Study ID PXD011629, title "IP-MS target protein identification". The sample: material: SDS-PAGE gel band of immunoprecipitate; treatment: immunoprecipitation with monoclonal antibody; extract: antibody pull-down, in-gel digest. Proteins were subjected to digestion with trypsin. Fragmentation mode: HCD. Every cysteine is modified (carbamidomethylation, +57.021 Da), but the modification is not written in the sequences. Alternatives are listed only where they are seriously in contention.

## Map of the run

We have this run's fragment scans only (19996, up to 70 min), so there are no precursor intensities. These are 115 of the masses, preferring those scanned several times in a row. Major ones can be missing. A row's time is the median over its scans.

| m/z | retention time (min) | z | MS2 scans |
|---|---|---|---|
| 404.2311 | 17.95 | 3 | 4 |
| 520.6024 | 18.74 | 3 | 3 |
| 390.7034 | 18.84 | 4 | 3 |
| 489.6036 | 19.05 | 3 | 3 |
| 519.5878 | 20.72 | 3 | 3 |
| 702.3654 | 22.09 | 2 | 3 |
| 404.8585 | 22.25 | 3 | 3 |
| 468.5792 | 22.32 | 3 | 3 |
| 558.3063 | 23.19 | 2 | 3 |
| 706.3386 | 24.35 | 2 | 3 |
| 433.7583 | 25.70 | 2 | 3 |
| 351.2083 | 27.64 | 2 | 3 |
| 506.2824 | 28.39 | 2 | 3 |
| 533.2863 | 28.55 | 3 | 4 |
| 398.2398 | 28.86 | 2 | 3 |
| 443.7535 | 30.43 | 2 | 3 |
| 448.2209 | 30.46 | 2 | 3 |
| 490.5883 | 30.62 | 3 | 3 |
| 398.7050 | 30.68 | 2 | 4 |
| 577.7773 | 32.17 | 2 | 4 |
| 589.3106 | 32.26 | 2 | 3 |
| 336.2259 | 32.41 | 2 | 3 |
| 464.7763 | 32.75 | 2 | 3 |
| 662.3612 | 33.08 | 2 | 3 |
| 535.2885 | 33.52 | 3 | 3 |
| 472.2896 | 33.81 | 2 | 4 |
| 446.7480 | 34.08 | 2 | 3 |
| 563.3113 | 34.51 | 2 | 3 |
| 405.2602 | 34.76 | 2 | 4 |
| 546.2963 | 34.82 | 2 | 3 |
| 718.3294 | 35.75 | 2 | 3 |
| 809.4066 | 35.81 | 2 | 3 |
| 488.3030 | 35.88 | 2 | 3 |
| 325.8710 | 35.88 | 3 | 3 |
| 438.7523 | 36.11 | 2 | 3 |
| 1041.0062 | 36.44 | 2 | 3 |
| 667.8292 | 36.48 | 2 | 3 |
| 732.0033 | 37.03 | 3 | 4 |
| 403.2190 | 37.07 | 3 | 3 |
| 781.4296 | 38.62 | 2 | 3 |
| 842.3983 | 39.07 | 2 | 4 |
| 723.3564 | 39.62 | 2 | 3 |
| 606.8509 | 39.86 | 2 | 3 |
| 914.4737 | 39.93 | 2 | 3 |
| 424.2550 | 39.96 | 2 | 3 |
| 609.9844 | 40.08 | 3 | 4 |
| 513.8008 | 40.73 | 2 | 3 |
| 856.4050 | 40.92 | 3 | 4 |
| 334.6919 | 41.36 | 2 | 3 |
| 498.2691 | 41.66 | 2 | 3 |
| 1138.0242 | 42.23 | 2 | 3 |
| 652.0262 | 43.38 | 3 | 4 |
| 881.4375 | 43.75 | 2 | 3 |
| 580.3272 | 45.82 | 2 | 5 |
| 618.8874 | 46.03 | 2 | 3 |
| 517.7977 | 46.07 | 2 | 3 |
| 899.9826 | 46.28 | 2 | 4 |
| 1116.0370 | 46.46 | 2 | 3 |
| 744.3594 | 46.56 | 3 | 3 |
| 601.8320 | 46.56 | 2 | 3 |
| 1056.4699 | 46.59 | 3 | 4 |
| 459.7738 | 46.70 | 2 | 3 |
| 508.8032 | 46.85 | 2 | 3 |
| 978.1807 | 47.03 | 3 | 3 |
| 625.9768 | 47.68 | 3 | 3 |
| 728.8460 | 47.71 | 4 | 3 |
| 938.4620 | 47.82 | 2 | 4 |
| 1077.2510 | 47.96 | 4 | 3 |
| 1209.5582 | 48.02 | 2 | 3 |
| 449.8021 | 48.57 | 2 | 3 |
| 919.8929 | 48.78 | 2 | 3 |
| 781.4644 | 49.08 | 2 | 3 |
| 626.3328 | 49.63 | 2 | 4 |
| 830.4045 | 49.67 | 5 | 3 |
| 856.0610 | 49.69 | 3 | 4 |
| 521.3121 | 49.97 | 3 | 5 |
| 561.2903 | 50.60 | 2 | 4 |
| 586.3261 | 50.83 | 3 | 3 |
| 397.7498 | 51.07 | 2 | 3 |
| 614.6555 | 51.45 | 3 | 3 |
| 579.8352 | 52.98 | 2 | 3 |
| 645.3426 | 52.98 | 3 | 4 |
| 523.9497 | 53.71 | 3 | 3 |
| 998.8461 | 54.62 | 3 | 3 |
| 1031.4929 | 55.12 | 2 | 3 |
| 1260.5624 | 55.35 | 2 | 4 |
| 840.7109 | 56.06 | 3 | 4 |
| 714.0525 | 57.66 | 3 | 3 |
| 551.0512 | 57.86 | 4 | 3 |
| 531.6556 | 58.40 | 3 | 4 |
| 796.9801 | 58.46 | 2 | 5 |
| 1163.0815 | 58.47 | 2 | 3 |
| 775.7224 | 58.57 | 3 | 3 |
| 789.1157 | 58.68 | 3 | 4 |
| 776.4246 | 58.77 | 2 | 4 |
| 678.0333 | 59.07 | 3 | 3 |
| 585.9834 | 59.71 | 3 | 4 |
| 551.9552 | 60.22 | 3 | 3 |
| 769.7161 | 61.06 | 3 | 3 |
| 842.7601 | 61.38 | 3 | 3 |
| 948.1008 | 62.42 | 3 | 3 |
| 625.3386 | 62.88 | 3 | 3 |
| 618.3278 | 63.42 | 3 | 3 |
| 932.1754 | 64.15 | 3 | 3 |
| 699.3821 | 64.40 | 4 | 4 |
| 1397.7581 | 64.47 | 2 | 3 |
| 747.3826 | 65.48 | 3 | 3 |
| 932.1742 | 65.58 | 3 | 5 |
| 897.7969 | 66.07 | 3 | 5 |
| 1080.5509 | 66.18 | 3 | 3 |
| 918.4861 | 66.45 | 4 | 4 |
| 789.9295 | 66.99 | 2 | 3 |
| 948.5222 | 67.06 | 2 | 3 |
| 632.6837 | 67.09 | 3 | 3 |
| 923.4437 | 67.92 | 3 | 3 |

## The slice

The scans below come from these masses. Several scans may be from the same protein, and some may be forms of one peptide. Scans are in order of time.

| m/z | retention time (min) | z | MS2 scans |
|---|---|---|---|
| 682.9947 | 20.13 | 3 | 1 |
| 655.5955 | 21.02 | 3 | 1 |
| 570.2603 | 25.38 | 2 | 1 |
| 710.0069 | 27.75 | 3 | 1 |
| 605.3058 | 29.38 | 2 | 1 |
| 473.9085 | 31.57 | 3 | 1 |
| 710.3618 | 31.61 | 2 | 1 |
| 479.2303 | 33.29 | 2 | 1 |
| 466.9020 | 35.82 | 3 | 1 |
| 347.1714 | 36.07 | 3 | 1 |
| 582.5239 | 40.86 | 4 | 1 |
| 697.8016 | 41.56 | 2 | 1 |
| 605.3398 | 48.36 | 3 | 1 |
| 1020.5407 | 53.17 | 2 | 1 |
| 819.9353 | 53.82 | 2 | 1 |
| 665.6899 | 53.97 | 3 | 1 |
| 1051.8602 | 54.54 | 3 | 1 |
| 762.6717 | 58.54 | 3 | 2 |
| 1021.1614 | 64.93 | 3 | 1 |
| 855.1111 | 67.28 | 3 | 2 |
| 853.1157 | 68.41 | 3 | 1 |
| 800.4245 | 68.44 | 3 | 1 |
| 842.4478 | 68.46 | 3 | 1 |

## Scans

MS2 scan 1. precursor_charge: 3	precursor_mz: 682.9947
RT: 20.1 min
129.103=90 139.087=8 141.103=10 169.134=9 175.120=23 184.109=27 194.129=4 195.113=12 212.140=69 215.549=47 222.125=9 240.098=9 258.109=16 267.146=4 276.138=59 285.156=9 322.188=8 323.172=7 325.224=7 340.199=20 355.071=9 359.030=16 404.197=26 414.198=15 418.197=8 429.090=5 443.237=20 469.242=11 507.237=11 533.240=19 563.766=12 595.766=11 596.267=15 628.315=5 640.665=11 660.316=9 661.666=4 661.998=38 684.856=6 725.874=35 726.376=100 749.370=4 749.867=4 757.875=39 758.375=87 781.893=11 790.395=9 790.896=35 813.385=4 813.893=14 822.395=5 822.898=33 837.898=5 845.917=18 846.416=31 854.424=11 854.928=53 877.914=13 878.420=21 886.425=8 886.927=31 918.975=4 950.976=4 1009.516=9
Assignment: M(ox)KQEPVKPEEGRDM(ox)ANR, 0.90
Explained peaks: 175.120 y1 | 507.237 y4 | 418.197 y7++ | 595.766 y10++ | 757.875 y13++ | 822.395 y14++ | 886.425 y15++ | 276.138 b2 | 404.197 b3 | 533.240 b4 | 443.237 y4-CH4SO | 563.766 y10-CH4SO++ | 725.874 y13-CH4SO++ | 790.395 y14-CH4SO++ | 813.385 y14-H2O++ | 854.424 y15-CH4SO++ | 877.914 y15-NH3++ | 212.140 b2-CH4SO | 340.199 b3-CH4SO | 469.242 b8-NH3++ | 661.666 precursor-CH4SO+++ | 596.267 y10++ 13C | 878.420 y15-NH3++ 13C

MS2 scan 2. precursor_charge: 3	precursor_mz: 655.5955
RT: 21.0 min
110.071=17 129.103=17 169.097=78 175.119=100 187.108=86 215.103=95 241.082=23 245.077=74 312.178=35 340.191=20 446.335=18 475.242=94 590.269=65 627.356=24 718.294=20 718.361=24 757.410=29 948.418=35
Assignment: VDEEGDENEDDKDYHR, 0.99
Explained peaks: 175.119 y1 | 312.178 y2 | 475.242 y3 | 590.269 y4 | 718.361 y5 | 948.418 y7 | 718.294 y11++ | 215.103 b2 | 187.108 a2 | 245.077 internal DE | 110.071 imm. H

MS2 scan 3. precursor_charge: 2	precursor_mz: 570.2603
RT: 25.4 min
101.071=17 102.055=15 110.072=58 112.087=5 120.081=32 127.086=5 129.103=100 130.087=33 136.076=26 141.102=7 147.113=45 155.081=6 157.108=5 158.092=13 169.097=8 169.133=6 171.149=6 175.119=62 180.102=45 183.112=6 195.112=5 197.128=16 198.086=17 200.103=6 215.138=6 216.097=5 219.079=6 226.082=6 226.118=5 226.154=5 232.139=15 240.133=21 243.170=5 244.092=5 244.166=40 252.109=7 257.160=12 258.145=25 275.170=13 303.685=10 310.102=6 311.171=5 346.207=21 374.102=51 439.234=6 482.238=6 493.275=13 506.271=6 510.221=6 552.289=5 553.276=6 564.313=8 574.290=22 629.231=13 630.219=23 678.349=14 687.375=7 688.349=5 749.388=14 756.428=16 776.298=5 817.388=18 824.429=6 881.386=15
Assignment: QDM(ox)ANAFAQK, 0.99
Explained peaks: 147.113 y1 | 275.170 y2 | 346.207 y3 | 493.275 y4 | 564.313 y5 | 678.349 y6 | 749.388 y7 | 244.092 b2 | 129.103 y1-H2O | 130.087 y1-NH3 | 257.160 y2-H2O | 258.145 y2-NH3 | 226.082 b2-H2O | 374.102 b3-NH3 | 629.231 b6-H2O | 630.219 b6-NH3 | 776.298 b7-H2O | 101.071 a1 | 216.097 a2 | 120.081 imm. F

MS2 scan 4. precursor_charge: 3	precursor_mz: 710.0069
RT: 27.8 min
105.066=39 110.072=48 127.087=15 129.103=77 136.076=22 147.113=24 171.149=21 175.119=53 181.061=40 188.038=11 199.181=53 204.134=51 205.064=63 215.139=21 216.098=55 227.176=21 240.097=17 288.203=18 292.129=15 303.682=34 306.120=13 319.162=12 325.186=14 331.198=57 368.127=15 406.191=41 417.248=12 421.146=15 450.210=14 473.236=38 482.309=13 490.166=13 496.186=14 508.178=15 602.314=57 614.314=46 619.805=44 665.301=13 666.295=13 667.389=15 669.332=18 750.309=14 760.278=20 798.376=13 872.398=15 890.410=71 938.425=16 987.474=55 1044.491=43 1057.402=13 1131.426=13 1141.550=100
Assignment: SQPNHTPAGPPGPSSNPVSN(deam)GK, 0.98
Explained peaks: 147.113 y1 | 204.134 y2 | 319.162 y3 | 406.191 y4 | 602.314 y6 | 1044.491 y11 | 216.098 b2 | 665.301 b6 | 890.410 b9 | 987.474 b10 | 1141.550 b12 | 619.805 b13++ | 129.103 y1-H2O | 872.398 b9-H2O | 450.210 internal PNHT | 110.072 imm. H

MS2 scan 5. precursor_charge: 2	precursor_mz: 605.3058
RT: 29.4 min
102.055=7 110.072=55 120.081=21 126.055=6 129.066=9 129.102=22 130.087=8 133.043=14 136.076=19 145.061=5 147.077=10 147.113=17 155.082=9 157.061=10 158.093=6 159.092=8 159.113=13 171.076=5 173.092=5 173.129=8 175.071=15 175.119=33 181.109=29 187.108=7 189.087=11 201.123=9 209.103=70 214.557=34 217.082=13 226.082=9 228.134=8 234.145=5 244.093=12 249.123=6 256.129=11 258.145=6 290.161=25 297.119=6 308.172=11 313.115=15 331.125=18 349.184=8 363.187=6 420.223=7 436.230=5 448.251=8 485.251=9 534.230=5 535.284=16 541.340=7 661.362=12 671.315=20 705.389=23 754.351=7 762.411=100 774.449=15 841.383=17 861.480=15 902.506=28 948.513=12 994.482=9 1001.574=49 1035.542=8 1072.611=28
Assignment: SSSSVGGLSVSSR, 0.99
Explained peaks: 175.119 y1 | 349.184 y3 | 448.251 y4 | 535.284 y5 | 705.389 y7 | 762.411 y8 | 861.480 y9 | 948.513 y10 | 1035.542 y11 | 175.071 b2 | 158.093 y1-NH3 | 157.061 b2-H2O | 244.093 b3-H2O | 331.125 b4-H2O | 147.077 a2 | 228.134 internal GGL | 258.145 internal GLS

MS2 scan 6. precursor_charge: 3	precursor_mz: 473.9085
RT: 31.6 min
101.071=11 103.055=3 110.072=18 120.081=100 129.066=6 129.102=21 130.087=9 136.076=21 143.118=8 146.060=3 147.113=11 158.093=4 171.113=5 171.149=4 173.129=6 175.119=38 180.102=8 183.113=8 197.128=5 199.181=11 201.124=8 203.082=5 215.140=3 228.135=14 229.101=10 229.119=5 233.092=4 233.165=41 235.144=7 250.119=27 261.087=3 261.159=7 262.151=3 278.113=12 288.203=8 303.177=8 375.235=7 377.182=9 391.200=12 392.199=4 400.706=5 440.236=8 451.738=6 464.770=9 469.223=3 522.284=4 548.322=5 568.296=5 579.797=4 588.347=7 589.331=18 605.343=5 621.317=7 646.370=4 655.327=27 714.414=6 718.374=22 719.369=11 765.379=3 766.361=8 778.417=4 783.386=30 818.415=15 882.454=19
Assignment: FLNYVQSQHQR, 0.99
Explained peaks: 175.119 y1 | 303.177 y2 | 440.236 y3 | 568.296 y4 | 655.327 y5 | 783.386 y6 | 392.199 y6++ | 882.454 y7 | 261.159 b2 | 158.093 y1-NH3 | 766.361 y6-NH3 | 233.165 a2 | 228.135 internal LN | 250.119 internal NY-CO | 278.113 internal NY | 377.182 internal NYV | 391.200 internal LNY | 101.071 imm. Q | 110.072 imm. H | 120.081 imm. F | 136.076 imm. Y

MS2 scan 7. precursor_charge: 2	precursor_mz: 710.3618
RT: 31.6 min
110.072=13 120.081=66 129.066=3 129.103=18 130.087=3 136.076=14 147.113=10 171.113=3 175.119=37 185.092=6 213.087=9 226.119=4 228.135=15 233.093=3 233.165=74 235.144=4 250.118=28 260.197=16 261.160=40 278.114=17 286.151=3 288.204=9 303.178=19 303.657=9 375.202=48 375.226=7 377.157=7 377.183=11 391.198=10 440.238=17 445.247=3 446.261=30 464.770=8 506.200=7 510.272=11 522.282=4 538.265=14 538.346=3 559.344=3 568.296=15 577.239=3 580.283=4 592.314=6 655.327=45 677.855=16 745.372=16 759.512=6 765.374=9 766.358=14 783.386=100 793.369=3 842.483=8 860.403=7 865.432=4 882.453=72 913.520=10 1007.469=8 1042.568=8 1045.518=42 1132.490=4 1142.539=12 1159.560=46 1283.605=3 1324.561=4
The same neutral mass as scan 6, in a different charge state and at about the same time. Shared peaks include scan 6's b2, y1, y2, y3, y4, y5, y6 and y7.
Assignment: FLNYVQSQHQR, 0.99
Explained peaks: 175.119 y1 | 303.178 y2 | 440.238 y3 | 568.296 y4 | 655.327 y5 | 783.386 y6 | 882.453 y7 | 1045.518 y8 | 1159.560 y9 | 580.283 y9++ | 261.160 b2 | 375.202 b3 | 538.265 b4 | 286.151 y2-NH3 | 765.374 y6-H2O | 766.358 y6-NH3 | 865.432 y7-NH3 | 1142.539 y9-NH3 | 233.165 a2 | 510.272 a4 | 228.135 internal LN | 250.118 internal NY-CO | 278.114 internal NY | 377.183 internal NYV | 391.198 internal LNY | 110.072 imm. H | 120.081 imm. F | 136.076 imm. Y

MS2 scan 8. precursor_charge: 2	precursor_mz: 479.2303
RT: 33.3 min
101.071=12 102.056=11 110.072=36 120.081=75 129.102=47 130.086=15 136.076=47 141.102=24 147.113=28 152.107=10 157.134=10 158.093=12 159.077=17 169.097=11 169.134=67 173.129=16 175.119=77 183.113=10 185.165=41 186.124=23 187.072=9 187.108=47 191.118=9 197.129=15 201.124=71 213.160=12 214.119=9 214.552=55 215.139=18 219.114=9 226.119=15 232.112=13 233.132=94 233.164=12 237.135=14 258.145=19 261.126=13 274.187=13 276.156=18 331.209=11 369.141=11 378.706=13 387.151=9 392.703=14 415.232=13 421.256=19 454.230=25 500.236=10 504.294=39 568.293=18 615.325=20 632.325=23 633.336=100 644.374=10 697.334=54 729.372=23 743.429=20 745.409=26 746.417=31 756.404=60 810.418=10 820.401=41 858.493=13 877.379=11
Assignment: M(ox)IEM(ox)FVR, 0.99
Explained peaks: 175.119 y1 | 274.187 y2 | 421.256 y3 | 568.293 y4 | 697.334 y5 | 810.418 y6 | 261.126 b2 | 158.093 y1-NH3 | 504.294 y4-CH4SO | 633.336 y5-CH4SO | 746.417 y6-CH4SO | 197.129 b2-CH4SO | 233.132 a2 | 102.056 imm. E | 120.081 imm. F

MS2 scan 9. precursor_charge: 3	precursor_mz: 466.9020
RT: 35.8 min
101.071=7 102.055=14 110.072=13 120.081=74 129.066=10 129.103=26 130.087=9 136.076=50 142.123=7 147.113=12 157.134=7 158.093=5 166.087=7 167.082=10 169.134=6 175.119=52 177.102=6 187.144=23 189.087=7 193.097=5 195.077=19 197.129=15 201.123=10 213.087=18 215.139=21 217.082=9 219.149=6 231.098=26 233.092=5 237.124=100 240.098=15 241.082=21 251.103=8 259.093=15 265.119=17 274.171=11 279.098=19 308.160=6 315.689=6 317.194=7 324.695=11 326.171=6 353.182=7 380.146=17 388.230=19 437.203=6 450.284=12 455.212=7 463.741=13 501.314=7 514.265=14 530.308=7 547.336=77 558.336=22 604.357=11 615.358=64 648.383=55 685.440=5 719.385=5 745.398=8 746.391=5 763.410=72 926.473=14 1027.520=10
Assignment: EEITYDTPFKR, 0.99
Explained peaks: 175.119 y1 | 450.284 y3 | 547.336 y4 | 274.171 y4++ | 648.383 y5 | 324.695 y5++ | 763.410 y6 | 926.473 y7 | 463.741 y7++ | 1027.520 y8 | 514.265 y8++ | 259.093 b2 | 158.093 y1-NH3 | 530.308 y4-NH3 | 315.689 y5-H2O++ | 745.398 y6-H2O | 746.391 y6-NH3 | 241.082 b2-H2O | 455.212 b4-H2O | 102.055 a1 | 231.098 a2 | 187.144 internal IT-CO | 189.087 internal DT-CO | 197.129 internal IT-H2O | 215.139 internal IT | 217.082 internal DT | 237.124 internal TY-CO | 251.103 internal YD-CO | 265.119 internal TY | 279.098 internal YD | 380.146 internal TYD | 120.081 imm. F | 136.076 imm. Y

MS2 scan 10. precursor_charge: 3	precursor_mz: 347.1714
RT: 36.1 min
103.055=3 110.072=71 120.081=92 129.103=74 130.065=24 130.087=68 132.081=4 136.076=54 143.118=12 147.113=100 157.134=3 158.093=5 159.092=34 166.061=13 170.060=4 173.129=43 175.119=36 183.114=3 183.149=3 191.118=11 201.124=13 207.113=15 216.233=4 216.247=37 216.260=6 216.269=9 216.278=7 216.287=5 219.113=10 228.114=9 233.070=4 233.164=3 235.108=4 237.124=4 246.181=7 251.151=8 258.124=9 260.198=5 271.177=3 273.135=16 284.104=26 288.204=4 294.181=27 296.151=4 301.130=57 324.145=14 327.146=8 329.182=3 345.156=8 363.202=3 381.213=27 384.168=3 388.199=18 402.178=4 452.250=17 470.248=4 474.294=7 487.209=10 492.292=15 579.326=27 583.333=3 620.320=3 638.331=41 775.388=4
Assignment: TYHWASFK, 0.99
Explained peaks: 147.113 y1 | 294.181 y2 | 381.213 y3 | 452.250 y4 | 638.331 y5 | 775.388 y6 | 388.199 y6++ | 402.178 b3 | 129.103 y1-H2O | 130.087 y1-NH3 | 363.202 y3-H2O | 620.320 y5-H2O | 384.168 b3-H2O | 237.124 a2 | 207.113 internal SF-CO | 235.108 internal SF | 258.124 internal WA | 273.135 internal YH-CO | 296.151 internal HW-CO | 301.130 internal YH | 324.145 internal HW | 327.146 internal WAS-H2O | 345.156 internal WAS | 487.209 internal YHW | 110.072 imm. H | 120.081 imm. F | 136.076 imm. Y | 159.092 imm. W

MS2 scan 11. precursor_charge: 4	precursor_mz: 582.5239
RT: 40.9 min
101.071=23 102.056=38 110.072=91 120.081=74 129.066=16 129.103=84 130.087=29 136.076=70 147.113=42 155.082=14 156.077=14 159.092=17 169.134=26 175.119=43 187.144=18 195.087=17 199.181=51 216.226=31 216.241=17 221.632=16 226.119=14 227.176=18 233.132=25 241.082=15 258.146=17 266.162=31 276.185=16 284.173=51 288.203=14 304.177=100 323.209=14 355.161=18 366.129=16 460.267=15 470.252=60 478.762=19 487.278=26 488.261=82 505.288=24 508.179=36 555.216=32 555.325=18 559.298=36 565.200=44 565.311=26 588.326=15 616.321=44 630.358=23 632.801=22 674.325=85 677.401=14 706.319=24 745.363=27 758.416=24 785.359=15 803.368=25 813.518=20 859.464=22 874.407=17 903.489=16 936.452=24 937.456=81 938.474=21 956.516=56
Assignment: RFPSQEEFKDM(ox)IEDAGFHK, 0.99
Explained peaks: 147.113 y1 | 284.173 y2 | 559.298 y5 | 674.325 y6 | 803.368 y7 | 304.177 b2 | 488.261 b4 | 616.321 b5 | 745.363 b6 | 874.407 b7 | 632.801 b10++ | 706.319 b11++ | 129.103 y1-H2O | 130.087 y1-NH3 | 266.162 y2-H2O | 785.359 y7-H2O | 470.252 b4-H2O | 276.185 a2 | 460.267 a4 | 588.326 a5 | 129.066 internal AG | 101.071 imm. Q | 102.056 imm. E | 110.072 imm. H | 120.081 imm. F

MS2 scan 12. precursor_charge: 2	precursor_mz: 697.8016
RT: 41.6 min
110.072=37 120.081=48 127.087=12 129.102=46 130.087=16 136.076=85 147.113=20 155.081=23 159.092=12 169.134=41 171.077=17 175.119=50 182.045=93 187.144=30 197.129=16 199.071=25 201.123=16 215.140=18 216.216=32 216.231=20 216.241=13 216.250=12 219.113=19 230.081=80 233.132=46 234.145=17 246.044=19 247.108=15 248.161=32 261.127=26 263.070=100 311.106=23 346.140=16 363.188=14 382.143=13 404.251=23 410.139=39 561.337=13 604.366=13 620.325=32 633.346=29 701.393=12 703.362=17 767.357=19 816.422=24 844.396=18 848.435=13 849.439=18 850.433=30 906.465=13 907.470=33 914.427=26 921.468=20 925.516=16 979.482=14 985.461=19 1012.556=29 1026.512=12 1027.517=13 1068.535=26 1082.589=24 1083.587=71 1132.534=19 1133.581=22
Assignment: DM(ox)FAFM(ox)GSLDTK, 0.99
Explained peaks: 147.113 y1 | 248.161 y2 | 363.188 y3 | 620.325 y6 | 767.357 y7 | 914.427 y8 | 985.461 y9 | 1132.534 y10 | 263.070 b2 | 410.139 b3 | 129.102 y1-H2O | 130.087 y1-NH3 | 703.362 y7-CH4SO | 850.433 y8-CH4SO | 921.468 y9-CH4SO | 1068.535 y10-CH4SO | 199.071 b2-CH4SO | 346.140 b3-CH4SO | 382.143 a3 | 120.081 imm. F

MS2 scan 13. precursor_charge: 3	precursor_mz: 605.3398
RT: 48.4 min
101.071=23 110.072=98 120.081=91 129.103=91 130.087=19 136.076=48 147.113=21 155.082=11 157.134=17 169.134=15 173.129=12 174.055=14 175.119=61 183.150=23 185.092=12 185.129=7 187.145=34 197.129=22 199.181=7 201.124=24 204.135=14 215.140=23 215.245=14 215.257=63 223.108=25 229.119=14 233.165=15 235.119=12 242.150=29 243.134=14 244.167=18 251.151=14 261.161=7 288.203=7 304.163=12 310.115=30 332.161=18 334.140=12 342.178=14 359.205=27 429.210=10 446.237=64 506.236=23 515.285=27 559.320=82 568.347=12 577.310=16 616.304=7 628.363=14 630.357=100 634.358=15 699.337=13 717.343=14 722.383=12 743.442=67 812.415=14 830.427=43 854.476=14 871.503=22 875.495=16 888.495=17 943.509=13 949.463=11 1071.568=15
Assignment: SDIKN(deam)GTILQLAISPSR, 0.90
Explained peaks: 175.119 y1 | 359.205 y3 | 446.237 y4 | 559.320 y5 | 630.357 y6 | 743.442 y7 | 871.503 y8 | 717.343 b7 | 830.427 b8 | 943.509 b9 | 1071.568 b10 | 342.178 y3-NH3 | 429.210 y4-NH3 | 854.476 y8-NH3 | 699.337 b7-H2O | 812.415 b8-H2O | 101.071 imm. Q

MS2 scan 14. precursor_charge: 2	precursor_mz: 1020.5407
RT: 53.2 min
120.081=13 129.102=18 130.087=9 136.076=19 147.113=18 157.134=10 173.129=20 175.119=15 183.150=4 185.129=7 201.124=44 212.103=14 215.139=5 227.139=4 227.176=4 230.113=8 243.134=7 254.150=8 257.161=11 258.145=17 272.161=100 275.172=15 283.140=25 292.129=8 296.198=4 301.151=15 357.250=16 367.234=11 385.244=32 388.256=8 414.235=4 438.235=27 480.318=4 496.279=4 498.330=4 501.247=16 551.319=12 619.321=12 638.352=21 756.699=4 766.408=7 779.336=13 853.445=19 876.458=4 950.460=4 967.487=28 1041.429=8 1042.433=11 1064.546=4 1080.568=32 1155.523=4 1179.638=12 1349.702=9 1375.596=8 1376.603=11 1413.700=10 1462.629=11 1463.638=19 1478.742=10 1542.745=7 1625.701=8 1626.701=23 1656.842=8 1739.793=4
Assignment: SLAILESM(ox)VLNSQSLYQK, 0.99
Explained peaks: 147.113 y1 | 275.172 y2 | 438.235 y3 | 551.319 y4 | 638.352 y5 | 766.408 y6 | 853.445 y7 | 967.487 y8 | 1080.568 y9 | 1179.638 y10 | 1413.700 y12 | 1542.745 y13 | 201.124 b2 | 272.161 b3 | 385.244 b4 | 498.330 b5 | 129.102 y1-H2O | 130.087 y1-NH3 | 257.161 y2-H2O | 258.145 y2-NH3 | 950.460 y8-NH3 | 1349.702 y12-CH4SO | 1478.742 y13-CH4SO | 254.150 b3-H2O | 367.234 b4-H2O | 480.318 b5-H2O | 173.129 a2 | 357.250 a4 | 157.134 internal LA-CO | 185.129 internal LA | 215.139 internal LE-CO | 227.176 internal IL | 243.134 internal LE | 292.129 internal YQ | 136.076 imm. Y
Probable co-eluting peptide: AASAIYSGYIFDYDYYR/2 at m/z 1019.47, with 175.119 y1 | 230.113 b3 | 301.151 b4 | 414.235 b5 | 501.247 y3 | 779.336 y5 | 1041.429 y7

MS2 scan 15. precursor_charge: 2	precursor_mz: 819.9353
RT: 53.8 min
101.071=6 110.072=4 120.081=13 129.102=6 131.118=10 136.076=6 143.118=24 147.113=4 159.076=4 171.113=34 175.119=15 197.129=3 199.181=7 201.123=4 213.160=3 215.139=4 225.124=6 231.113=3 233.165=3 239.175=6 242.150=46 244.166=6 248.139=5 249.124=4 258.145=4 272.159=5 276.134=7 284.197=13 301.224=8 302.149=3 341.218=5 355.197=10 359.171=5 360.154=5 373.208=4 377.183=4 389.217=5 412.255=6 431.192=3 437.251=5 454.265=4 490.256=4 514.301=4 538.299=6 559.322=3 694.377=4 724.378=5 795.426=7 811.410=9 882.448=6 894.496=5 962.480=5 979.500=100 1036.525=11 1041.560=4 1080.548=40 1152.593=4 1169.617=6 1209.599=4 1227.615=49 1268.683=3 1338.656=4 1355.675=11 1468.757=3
Assignment: AVLQFTPASWTYVR, 0.99
Explained peaks: 175.119 y1 | 437.251 y3 | 538.299 y4 | 724.378 y5 | 811.410 y6 | 882.448 y7 | 979.500 y8 | 490.256 y8++ | 1080.548 y9 | 1227.615 y10 | 1355.675 y11 | 1468.757 y12 | 171.113 b2 | 284.197 b3 | 412.255 b4 | 559.322 b5 | 962.480 y8-NH3 | 1209.599 y10-H2O | 1338.656 y11-NH3 | 143.118 a2 | 159.076 internal AS | 213.160 internal VL | 231.113 internal FT-H2O | 242.150 internal LQ | 248.139 internal QF-CO | 249.124 internal FT | 276.134 internal QF | 341.218 internal VLQ | 359.171 internal QFT-H2O | 377.183 internal QFT | 389.217 internal LQF | 101.071 imm. Q | 120.081 imm. F | 136.076 imm. Y

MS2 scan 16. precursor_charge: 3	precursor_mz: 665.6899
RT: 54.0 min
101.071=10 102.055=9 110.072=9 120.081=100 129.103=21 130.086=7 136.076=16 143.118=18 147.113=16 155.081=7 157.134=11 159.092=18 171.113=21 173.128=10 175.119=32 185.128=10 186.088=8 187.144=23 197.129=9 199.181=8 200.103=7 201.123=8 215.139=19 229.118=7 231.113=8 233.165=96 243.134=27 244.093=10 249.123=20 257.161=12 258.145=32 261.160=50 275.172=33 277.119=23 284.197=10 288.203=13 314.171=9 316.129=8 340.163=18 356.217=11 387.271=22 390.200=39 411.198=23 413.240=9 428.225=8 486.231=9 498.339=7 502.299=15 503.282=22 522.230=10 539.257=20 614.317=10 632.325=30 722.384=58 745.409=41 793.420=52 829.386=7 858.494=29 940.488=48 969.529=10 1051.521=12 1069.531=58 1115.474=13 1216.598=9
Assignment: VAIEWPGANAQLLEIDQK, 0.90 or VAIEWPGANAQLIEIDQK, 0.10
Mass alone cannot separate the I and L versions.
Explained peaks (top candidate): 147.113 y1 | 275.172 y2 | 390.200 y3 | 503.282 y4 | 632.325 y5 | 745.409 y6 | 858.494 y7 | 171.113 b2 | 284.197 b3 | 413.240 b4 | 129.103 y1-H2O | 130.086 y1-NH3 | 257.161 y2-H2O | 258.145 y2-NH3 | 614.317 y5-H2O | 969.529 y8-NH3 | 143.118 a2 | 314.171 internal AIE | 340.163 internal PGAN | 356.217 internal LLE | 411.198 internal PGANA | 539.257 internal PGANAQ | 101.071 imm. Q | 102.055 imm. E | 159.092 imm. W

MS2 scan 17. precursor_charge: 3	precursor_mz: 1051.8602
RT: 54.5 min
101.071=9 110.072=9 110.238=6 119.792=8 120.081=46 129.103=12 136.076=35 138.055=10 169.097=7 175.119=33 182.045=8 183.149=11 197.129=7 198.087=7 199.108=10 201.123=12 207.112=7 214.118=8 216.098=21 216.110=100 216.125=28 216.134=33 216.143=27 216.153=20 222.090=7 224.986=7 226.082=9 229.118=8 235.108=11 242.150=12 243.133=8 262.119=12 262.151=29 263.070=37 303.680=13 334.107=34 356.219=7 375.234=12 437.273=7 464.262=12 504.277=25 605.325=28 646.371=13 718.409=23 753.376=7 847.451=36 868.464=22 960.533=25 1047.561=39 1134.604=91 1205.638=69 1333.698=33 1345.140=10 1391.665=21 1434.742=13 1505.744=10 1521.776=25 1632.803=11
Assignment: VNIHSIGFSFSSDLQSTQASSLELTEISR, 0.99
Explained peaks: 175.119 y1 | 262.151 y2 | 375.234 y3 | 504.277 y4 | 605.325 y5 | 718.409 y6 | 847.451 y7 | 960.533 y8 | 1047.561 y9 | 1134.604 y10 | 1205.638 y11 | 1333.698 y12 | 1434.742 y13 | 1521.776 y14 | 214.118 b2 | 464.262 b4 | 868.464 b8 | 1391.665 b13 | 1632.803 b15 | 646.371 b6-H2O | 198.087 internal QS-H2O | 201.123 internal SI | 207.112 internal FS-CO | 216.098 internal QS | 229.118 internal DL | 235.108 internal FS | 242.150 internal LQ | 243.133 internal LE | 356.219 internal LEL | 101.071 imm. Q | 110.072 imm. H | 120.081 imm. F

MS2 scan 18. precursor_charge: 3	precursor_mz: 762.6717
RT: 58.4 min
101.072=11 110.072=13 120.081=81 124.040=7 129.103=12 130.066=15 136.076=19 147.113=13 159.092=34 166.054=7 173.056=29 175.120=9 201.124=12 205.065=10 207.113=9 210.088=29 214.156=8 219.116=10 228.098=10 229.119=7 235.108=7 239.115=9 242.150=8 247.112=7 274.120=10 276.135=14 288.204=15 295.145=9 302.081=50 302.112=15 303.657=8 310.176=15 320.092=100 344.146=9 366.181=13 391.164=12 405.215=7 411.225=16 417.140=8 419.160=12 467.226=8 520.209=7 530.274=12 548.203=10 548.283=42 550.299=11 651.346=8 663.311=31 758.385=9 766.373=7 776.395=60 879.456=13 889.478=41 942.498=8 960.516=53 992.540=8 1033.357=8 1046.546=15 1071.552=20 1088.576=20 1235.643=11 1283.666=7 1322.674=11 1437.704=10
Assignment: not identified
Some peaks fit a peptide that may have been co-isolated: QLYQILTDFDIR/2 at m/z 762.91, with 175.120 y1 | 242.150 b2 | 288.204 y2 | 405.215 b3 | 550.299 y4 | 766.373 y6 | 879.456 y7 | 992.540 y8 | 1283.666 y10

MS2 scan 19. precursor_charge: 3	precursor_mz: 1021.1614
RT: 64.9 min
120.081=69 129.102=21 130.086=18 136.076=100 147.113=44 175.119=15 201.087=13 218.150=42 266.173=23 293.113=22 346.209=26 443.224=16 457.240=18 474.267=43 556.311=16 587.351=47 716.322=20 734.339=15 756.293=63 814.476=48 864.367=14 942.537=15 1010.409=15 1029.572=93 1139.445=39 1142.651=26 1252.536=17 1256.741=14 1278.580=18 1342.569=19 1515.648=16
Assignment: ELAEQYEM(ox)EIFDYELLSQNLIQQAK, 0.99
Explained peaks: 147.113 y1 | 218.150 y2 | 346.209 y3 | 474.267 y4 | 587.351 y5 | 814.476 y7 | 942.537 y8 | 1029.572 y9 | 1142.651 y10 | 734.339 b6 | 1010.409 b8 | 1139.445 b9 | 1252.536 b10 | 129.102 y1-H2O | 130.086 y1-NH3 | 457.240 y4-NH3 | 716.322 b6-H2O | 201.087 internal AE | 293.113 internal YE | 443.224 internal LSQN | 120.081 imm. F | 136.076 imm. Y

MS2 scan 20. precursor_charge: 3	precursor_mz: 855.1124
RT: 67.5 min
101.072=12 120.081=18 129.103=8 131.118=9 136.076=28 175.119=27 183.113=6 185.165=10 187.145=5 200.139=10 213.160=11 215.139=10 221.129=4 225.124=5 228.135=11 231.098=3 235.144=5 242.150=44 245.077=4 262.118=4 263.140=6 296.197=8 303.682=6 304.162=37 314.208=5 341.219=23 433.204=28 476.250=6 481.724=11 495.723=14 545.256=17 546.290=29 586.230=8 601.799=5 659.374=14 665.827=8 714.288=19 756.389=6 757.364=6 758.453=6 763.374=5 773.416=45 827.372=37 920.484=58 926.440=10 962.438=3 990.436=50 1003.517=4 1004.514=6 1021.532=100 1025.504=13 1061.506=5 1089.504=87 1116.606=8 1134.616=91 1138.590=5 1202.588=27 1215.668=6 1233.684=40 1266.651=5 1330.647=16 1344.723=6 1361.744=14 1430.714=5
Assignment: TEM(ox)AHQLYVLQVLTFNLLEER, 0.99
Explained peaks: 175.119 y1 | 304.162 y2 | 433.204 y3 | 546.290 y4 | 659.374 y5 | 773.416 y6 | 920.484 y7 | 1021.532 y8 | 1134.616 y9 | 1233.684 y10 | 1361.744 y11 | 231.098 b2 | 586.230 b5 | 714.288 b6 | 827.372 b7 | 990.436 b8 | 495.723 b8++ | 1089.504 b9 | 545.256 b9++ | 1202.588 b10 | 601.799 b10++ | 1330.647 b11 | 665.827 b11++ | 756.389 y6-NH3 | 1003.517 y8-H2O | 1004.514 y8-NH3 | 1116.606 y9-H2O | 1215.668 y10-H2O | 1344.723 y11-NH3 | 763.374 b7-CH4SO | 926.440 b8-CH4SO | 1025.504 b9-CH4SO | 1138.590 b10-CH4SO | 1266.651 b11-CH4SO | 962.438 a8 | 1061.506 a9 | 185.165 internal VL-CO | 187.145 internal LT-CO | 200.139 internal QV-CO | 213.160 internal VL | 215.139 internal LT | 228.135 internal QV | 235.144 internal YV-CO | 242.150 internal QL | 262.118 internal FN | 263.140 internal YV | 296.197 internal VLT-H2O | 314.208 internal VLT | 341.219 internal VLQ | 476.250 internal LTFN | 101.072 imm. Q | 120.081 imm. F | 136.076 imm. Y

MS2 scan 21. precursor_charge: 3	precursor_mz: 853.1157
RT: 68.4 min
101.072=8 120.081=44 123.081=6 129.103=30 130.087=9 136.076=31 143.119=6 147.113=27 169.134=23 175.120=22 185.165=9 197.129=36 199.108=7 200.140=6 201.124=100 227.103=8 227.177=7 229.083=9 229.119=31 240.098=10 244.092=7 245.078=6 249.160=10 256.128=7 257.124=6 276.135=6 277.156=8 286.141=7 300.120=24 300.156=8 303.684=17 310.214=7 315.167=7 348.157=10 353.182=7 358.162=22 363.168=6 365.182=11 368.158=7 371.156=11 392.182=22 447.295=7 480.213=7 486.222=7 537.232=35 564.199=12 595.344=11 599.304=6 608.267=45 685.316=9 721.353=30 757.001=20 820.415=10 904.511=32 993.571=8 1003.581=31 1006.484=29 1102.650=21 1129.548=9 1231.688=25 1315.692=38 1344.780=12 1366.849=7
Assignment: LYDLYSFQVIPVLGEVIAGDW(diox)K, 0.90
Explained peaks: 147.113 y1 | 365.182 y2 | 480.213 y3 | 537.232 y4 | 608.267 y5 | 721.353 y6 | 820.415 y7 | 1006.484 y9 | 1315.692 y12 | 277.156 b2 | 392.182 b3 | 1129.548 b9 | 129.103 y1-H2O | 130.087 y1-NH3 | 348.157 y2-NH3 | 249.160 a2 | 244.092 internal AGD | 286.141 internal GEV | 300.156 internal LGE | 310.214 internal VIP | 363.168 internal SFQ | 595.344 internal PVLGEV | 101.072 imm. Q | 120.081 imm. F | 136.076 imm. Y

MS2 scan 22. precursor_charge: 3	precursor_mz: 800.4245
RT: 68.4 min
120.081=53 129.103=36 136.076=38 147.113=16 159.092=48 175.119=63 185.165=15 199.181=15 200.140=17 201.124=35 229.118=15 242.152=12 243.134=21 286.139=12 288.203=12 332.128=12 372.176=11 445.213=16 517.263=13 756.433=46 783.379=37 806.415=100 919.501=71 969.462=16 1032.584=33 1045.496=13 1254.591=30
Assignment: IPCVNAQWLGDILLGNFEALR, 0.90
Explained peaks: 175.119 y1 | 288.203 y2 | 806.415 y7 | 919.501 y8 | 1032.584 y9 | 783.379 b7 | 969.462 b8 | 1254.591 b11 | 201.124 internal DI-CO | 229.118 internal DI | 286.139 internal LGD | 120.081 imm. F | 159.092 imm. W

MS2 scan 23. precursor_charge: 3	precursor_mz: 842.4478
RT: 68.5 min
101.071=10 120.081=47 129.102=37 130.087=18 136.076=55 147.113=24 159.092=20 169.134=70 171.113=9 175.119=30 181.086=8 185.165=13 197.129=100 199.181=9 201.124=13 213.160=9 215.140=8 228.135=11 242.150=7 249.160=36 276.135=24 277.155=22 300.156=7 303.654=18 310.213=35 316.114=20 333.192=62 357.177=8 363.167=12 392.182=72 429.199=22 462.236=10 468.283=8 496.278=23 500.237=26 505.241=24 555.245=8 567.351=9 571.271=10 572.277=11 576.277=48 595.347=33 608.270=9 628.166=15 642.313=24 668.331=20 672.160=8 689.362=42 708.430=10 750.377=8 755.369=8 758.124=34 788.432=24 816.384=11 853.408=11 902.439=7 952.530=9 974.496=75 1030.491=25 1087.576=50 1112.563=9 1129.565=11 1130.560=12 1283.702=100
Compared with scan 21, this peptide measures about 32.00 Da lighter. The peaks in common include that scan's b2, b3, b9 and y1. Moved by the same mass: that scan's y5 to 576.277, y6 to 689.362, y9 to 974.496, y12 to 1283.702.
Assignment: LYDLYSFQVIPVLGEVIAGDWK, 0.99
Explained peaks: 147.113 y1 | 333.192 y2 | 505.241 y4 | 576.277 y5 | 689.362 y6 | 788.432 y7 | 974.496 y9 | 1087.576 y10 | 1283.702 y12 | 277.155 b2 | 392.182 b3 | 668.331 b5 | 755.369 b6 | 902.439 b7 | 1030.491 b8 | 1129.565 b9 | 129.102 y1-H2O | 130.087 y1-NH3 | 249.160 a2 | 169.134 internal PV-CO | 171.113 internal LG | 185.165 internal VI-CO | 197.129 internal PV | 213.160 internal VI | 228.135 internal QV | 242.150 internal IAG | 276.135 internal FQ | 300.156 internal LGE | 310.213 internal VIP | 357.177 internal IAGD | 363.167 internal SFQ | 462.236 internal SFQV | 496.278 internal PVLGE | 555.245 internal YDLY | 595.347 internal PVLGEV | 101.071 imm. Q | 120.081 imm. F | 136.076 imm. Y | 159.092 imm. W | 1130.560 b9 13C

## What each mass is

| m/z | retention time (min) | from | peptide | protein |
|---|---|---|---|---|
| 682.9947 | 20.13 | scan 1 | M(ox)KQEPVKPEEGRDM(ox)ANR | RHOA (or a close relative) |
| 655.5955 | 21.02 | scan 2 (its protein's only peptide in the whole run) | VDEEGDENEDDKDYHR | PCGF5 (rests on one peptide) |
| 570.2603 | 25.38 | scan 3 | QDM(ox)ANAFAQK | ELMO2 |
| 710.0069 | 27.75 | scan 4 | SQPNHTPAGPPGPSSNPVSN(deam)GK | NABP2 |
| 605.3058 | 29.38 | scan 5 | SSSSVGGLSVSSR | DOCK2 |
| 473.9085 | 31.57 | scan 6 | FLNYVQSQHQR | COQ5 |
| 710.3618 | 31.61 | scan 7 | FLNYVQSQHQR | COQ5 |
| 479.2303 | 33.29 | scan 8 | M(ox)IEM(ox)FVR | BABAM1 |
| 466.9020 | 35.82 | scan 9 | EEITYDTPFKR | LGALS8 |
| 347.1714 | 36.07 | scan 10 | TYHWASFK | PTDSS1 |
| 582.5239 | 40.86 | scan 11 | RFPSQEEFKDM(ox)IEDAGFHK | COQ5 |
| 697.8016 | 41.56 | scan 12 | DM(ox)FAFM(ox)GSLDTK | BABAM1 |
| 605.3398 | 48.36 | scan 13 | SDIKN(deam)GTILQLAISPSR | ELMO2 |
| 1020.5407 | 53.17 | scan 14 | SLAILESM(ox)VLNSQSLYQK | ELMO2 |
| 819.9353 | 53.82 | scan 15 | AVLQFTPASWTYVR | PTDSS1 |
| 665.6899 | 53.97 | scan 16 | VAIEWPGANAQLLEIDQK | ELMO2 |
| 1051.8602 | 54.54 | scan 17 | VNIHSIGFSFSSDLQSTQASSLELTEISR | LGALS8 |
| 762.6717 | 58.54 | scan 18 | no label | - |
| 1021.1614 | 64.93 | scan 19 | ELAEQYEM(ox)EIFDYELLSQNLIQQAK | DOCK2 |
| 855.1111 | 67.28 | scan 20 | TEM(ox)AHQLYVLQVLTFNLLEER | ELMO2 |
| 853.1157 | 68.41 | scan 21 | LYDLYSFQVIPVLGEVIAGDW(diox)K | COQ5 |
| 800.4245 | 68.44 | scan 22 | IPCVNAQWLGDILLGNFEALR | PAXIP1 |
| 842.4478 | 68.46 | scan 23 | LYDLYSFQVIPVLGEVIAGDWK | COQ5 |

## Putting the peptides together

- Scans 3, 13, 14, 16 and 20: 5 peptides of Engulfment and cell motility protein 2 (ELMO2, Q96JJ3, Homo sapiens). These scans cover residues 10-27, 67-83, 193-210, 252-261 and 280-300 of its 720 residues.
- Scans 5 and 19: 2 peptides of Dedicator of cytokinesis protein 2 (DOCK2, Q92608, Homo sapiens). These scans cover residues 585-597 and 1303-1327 of its 1830 residues.
- Scans 6, 7, 11, 21 and 23: 3 peptides of 2-methoxy-6-polyprenyl-1,4-benzoquinol methylase, mitochondrial (COQ5, Q5HYK3, Homo sapiens). These scans cover residues 124-134, 258-279 and 290-308 of its 327 residues.
- Scans 8 and 12: 2 peptides of BRISC and BRCA1-A complex member 1 (BABAM1, Q9NWV8, Homo sapiens). These scans cover residues 127-133 and 263-274 of its 329 residues.
- Scans 9 and 17: 2 peptides of Galectin-8 (LGALS8, O00214, Homo sapiens). These scans cover residues 89-99 and 144-172 of its 317 residues.
- Scans 10 and 15: 2 peptides of Phosphatidylserine synthase 1 (PTDSS1, P48651, Homo sapiens). These scans cover residues 244-251 and 263-276 of its 473 residues.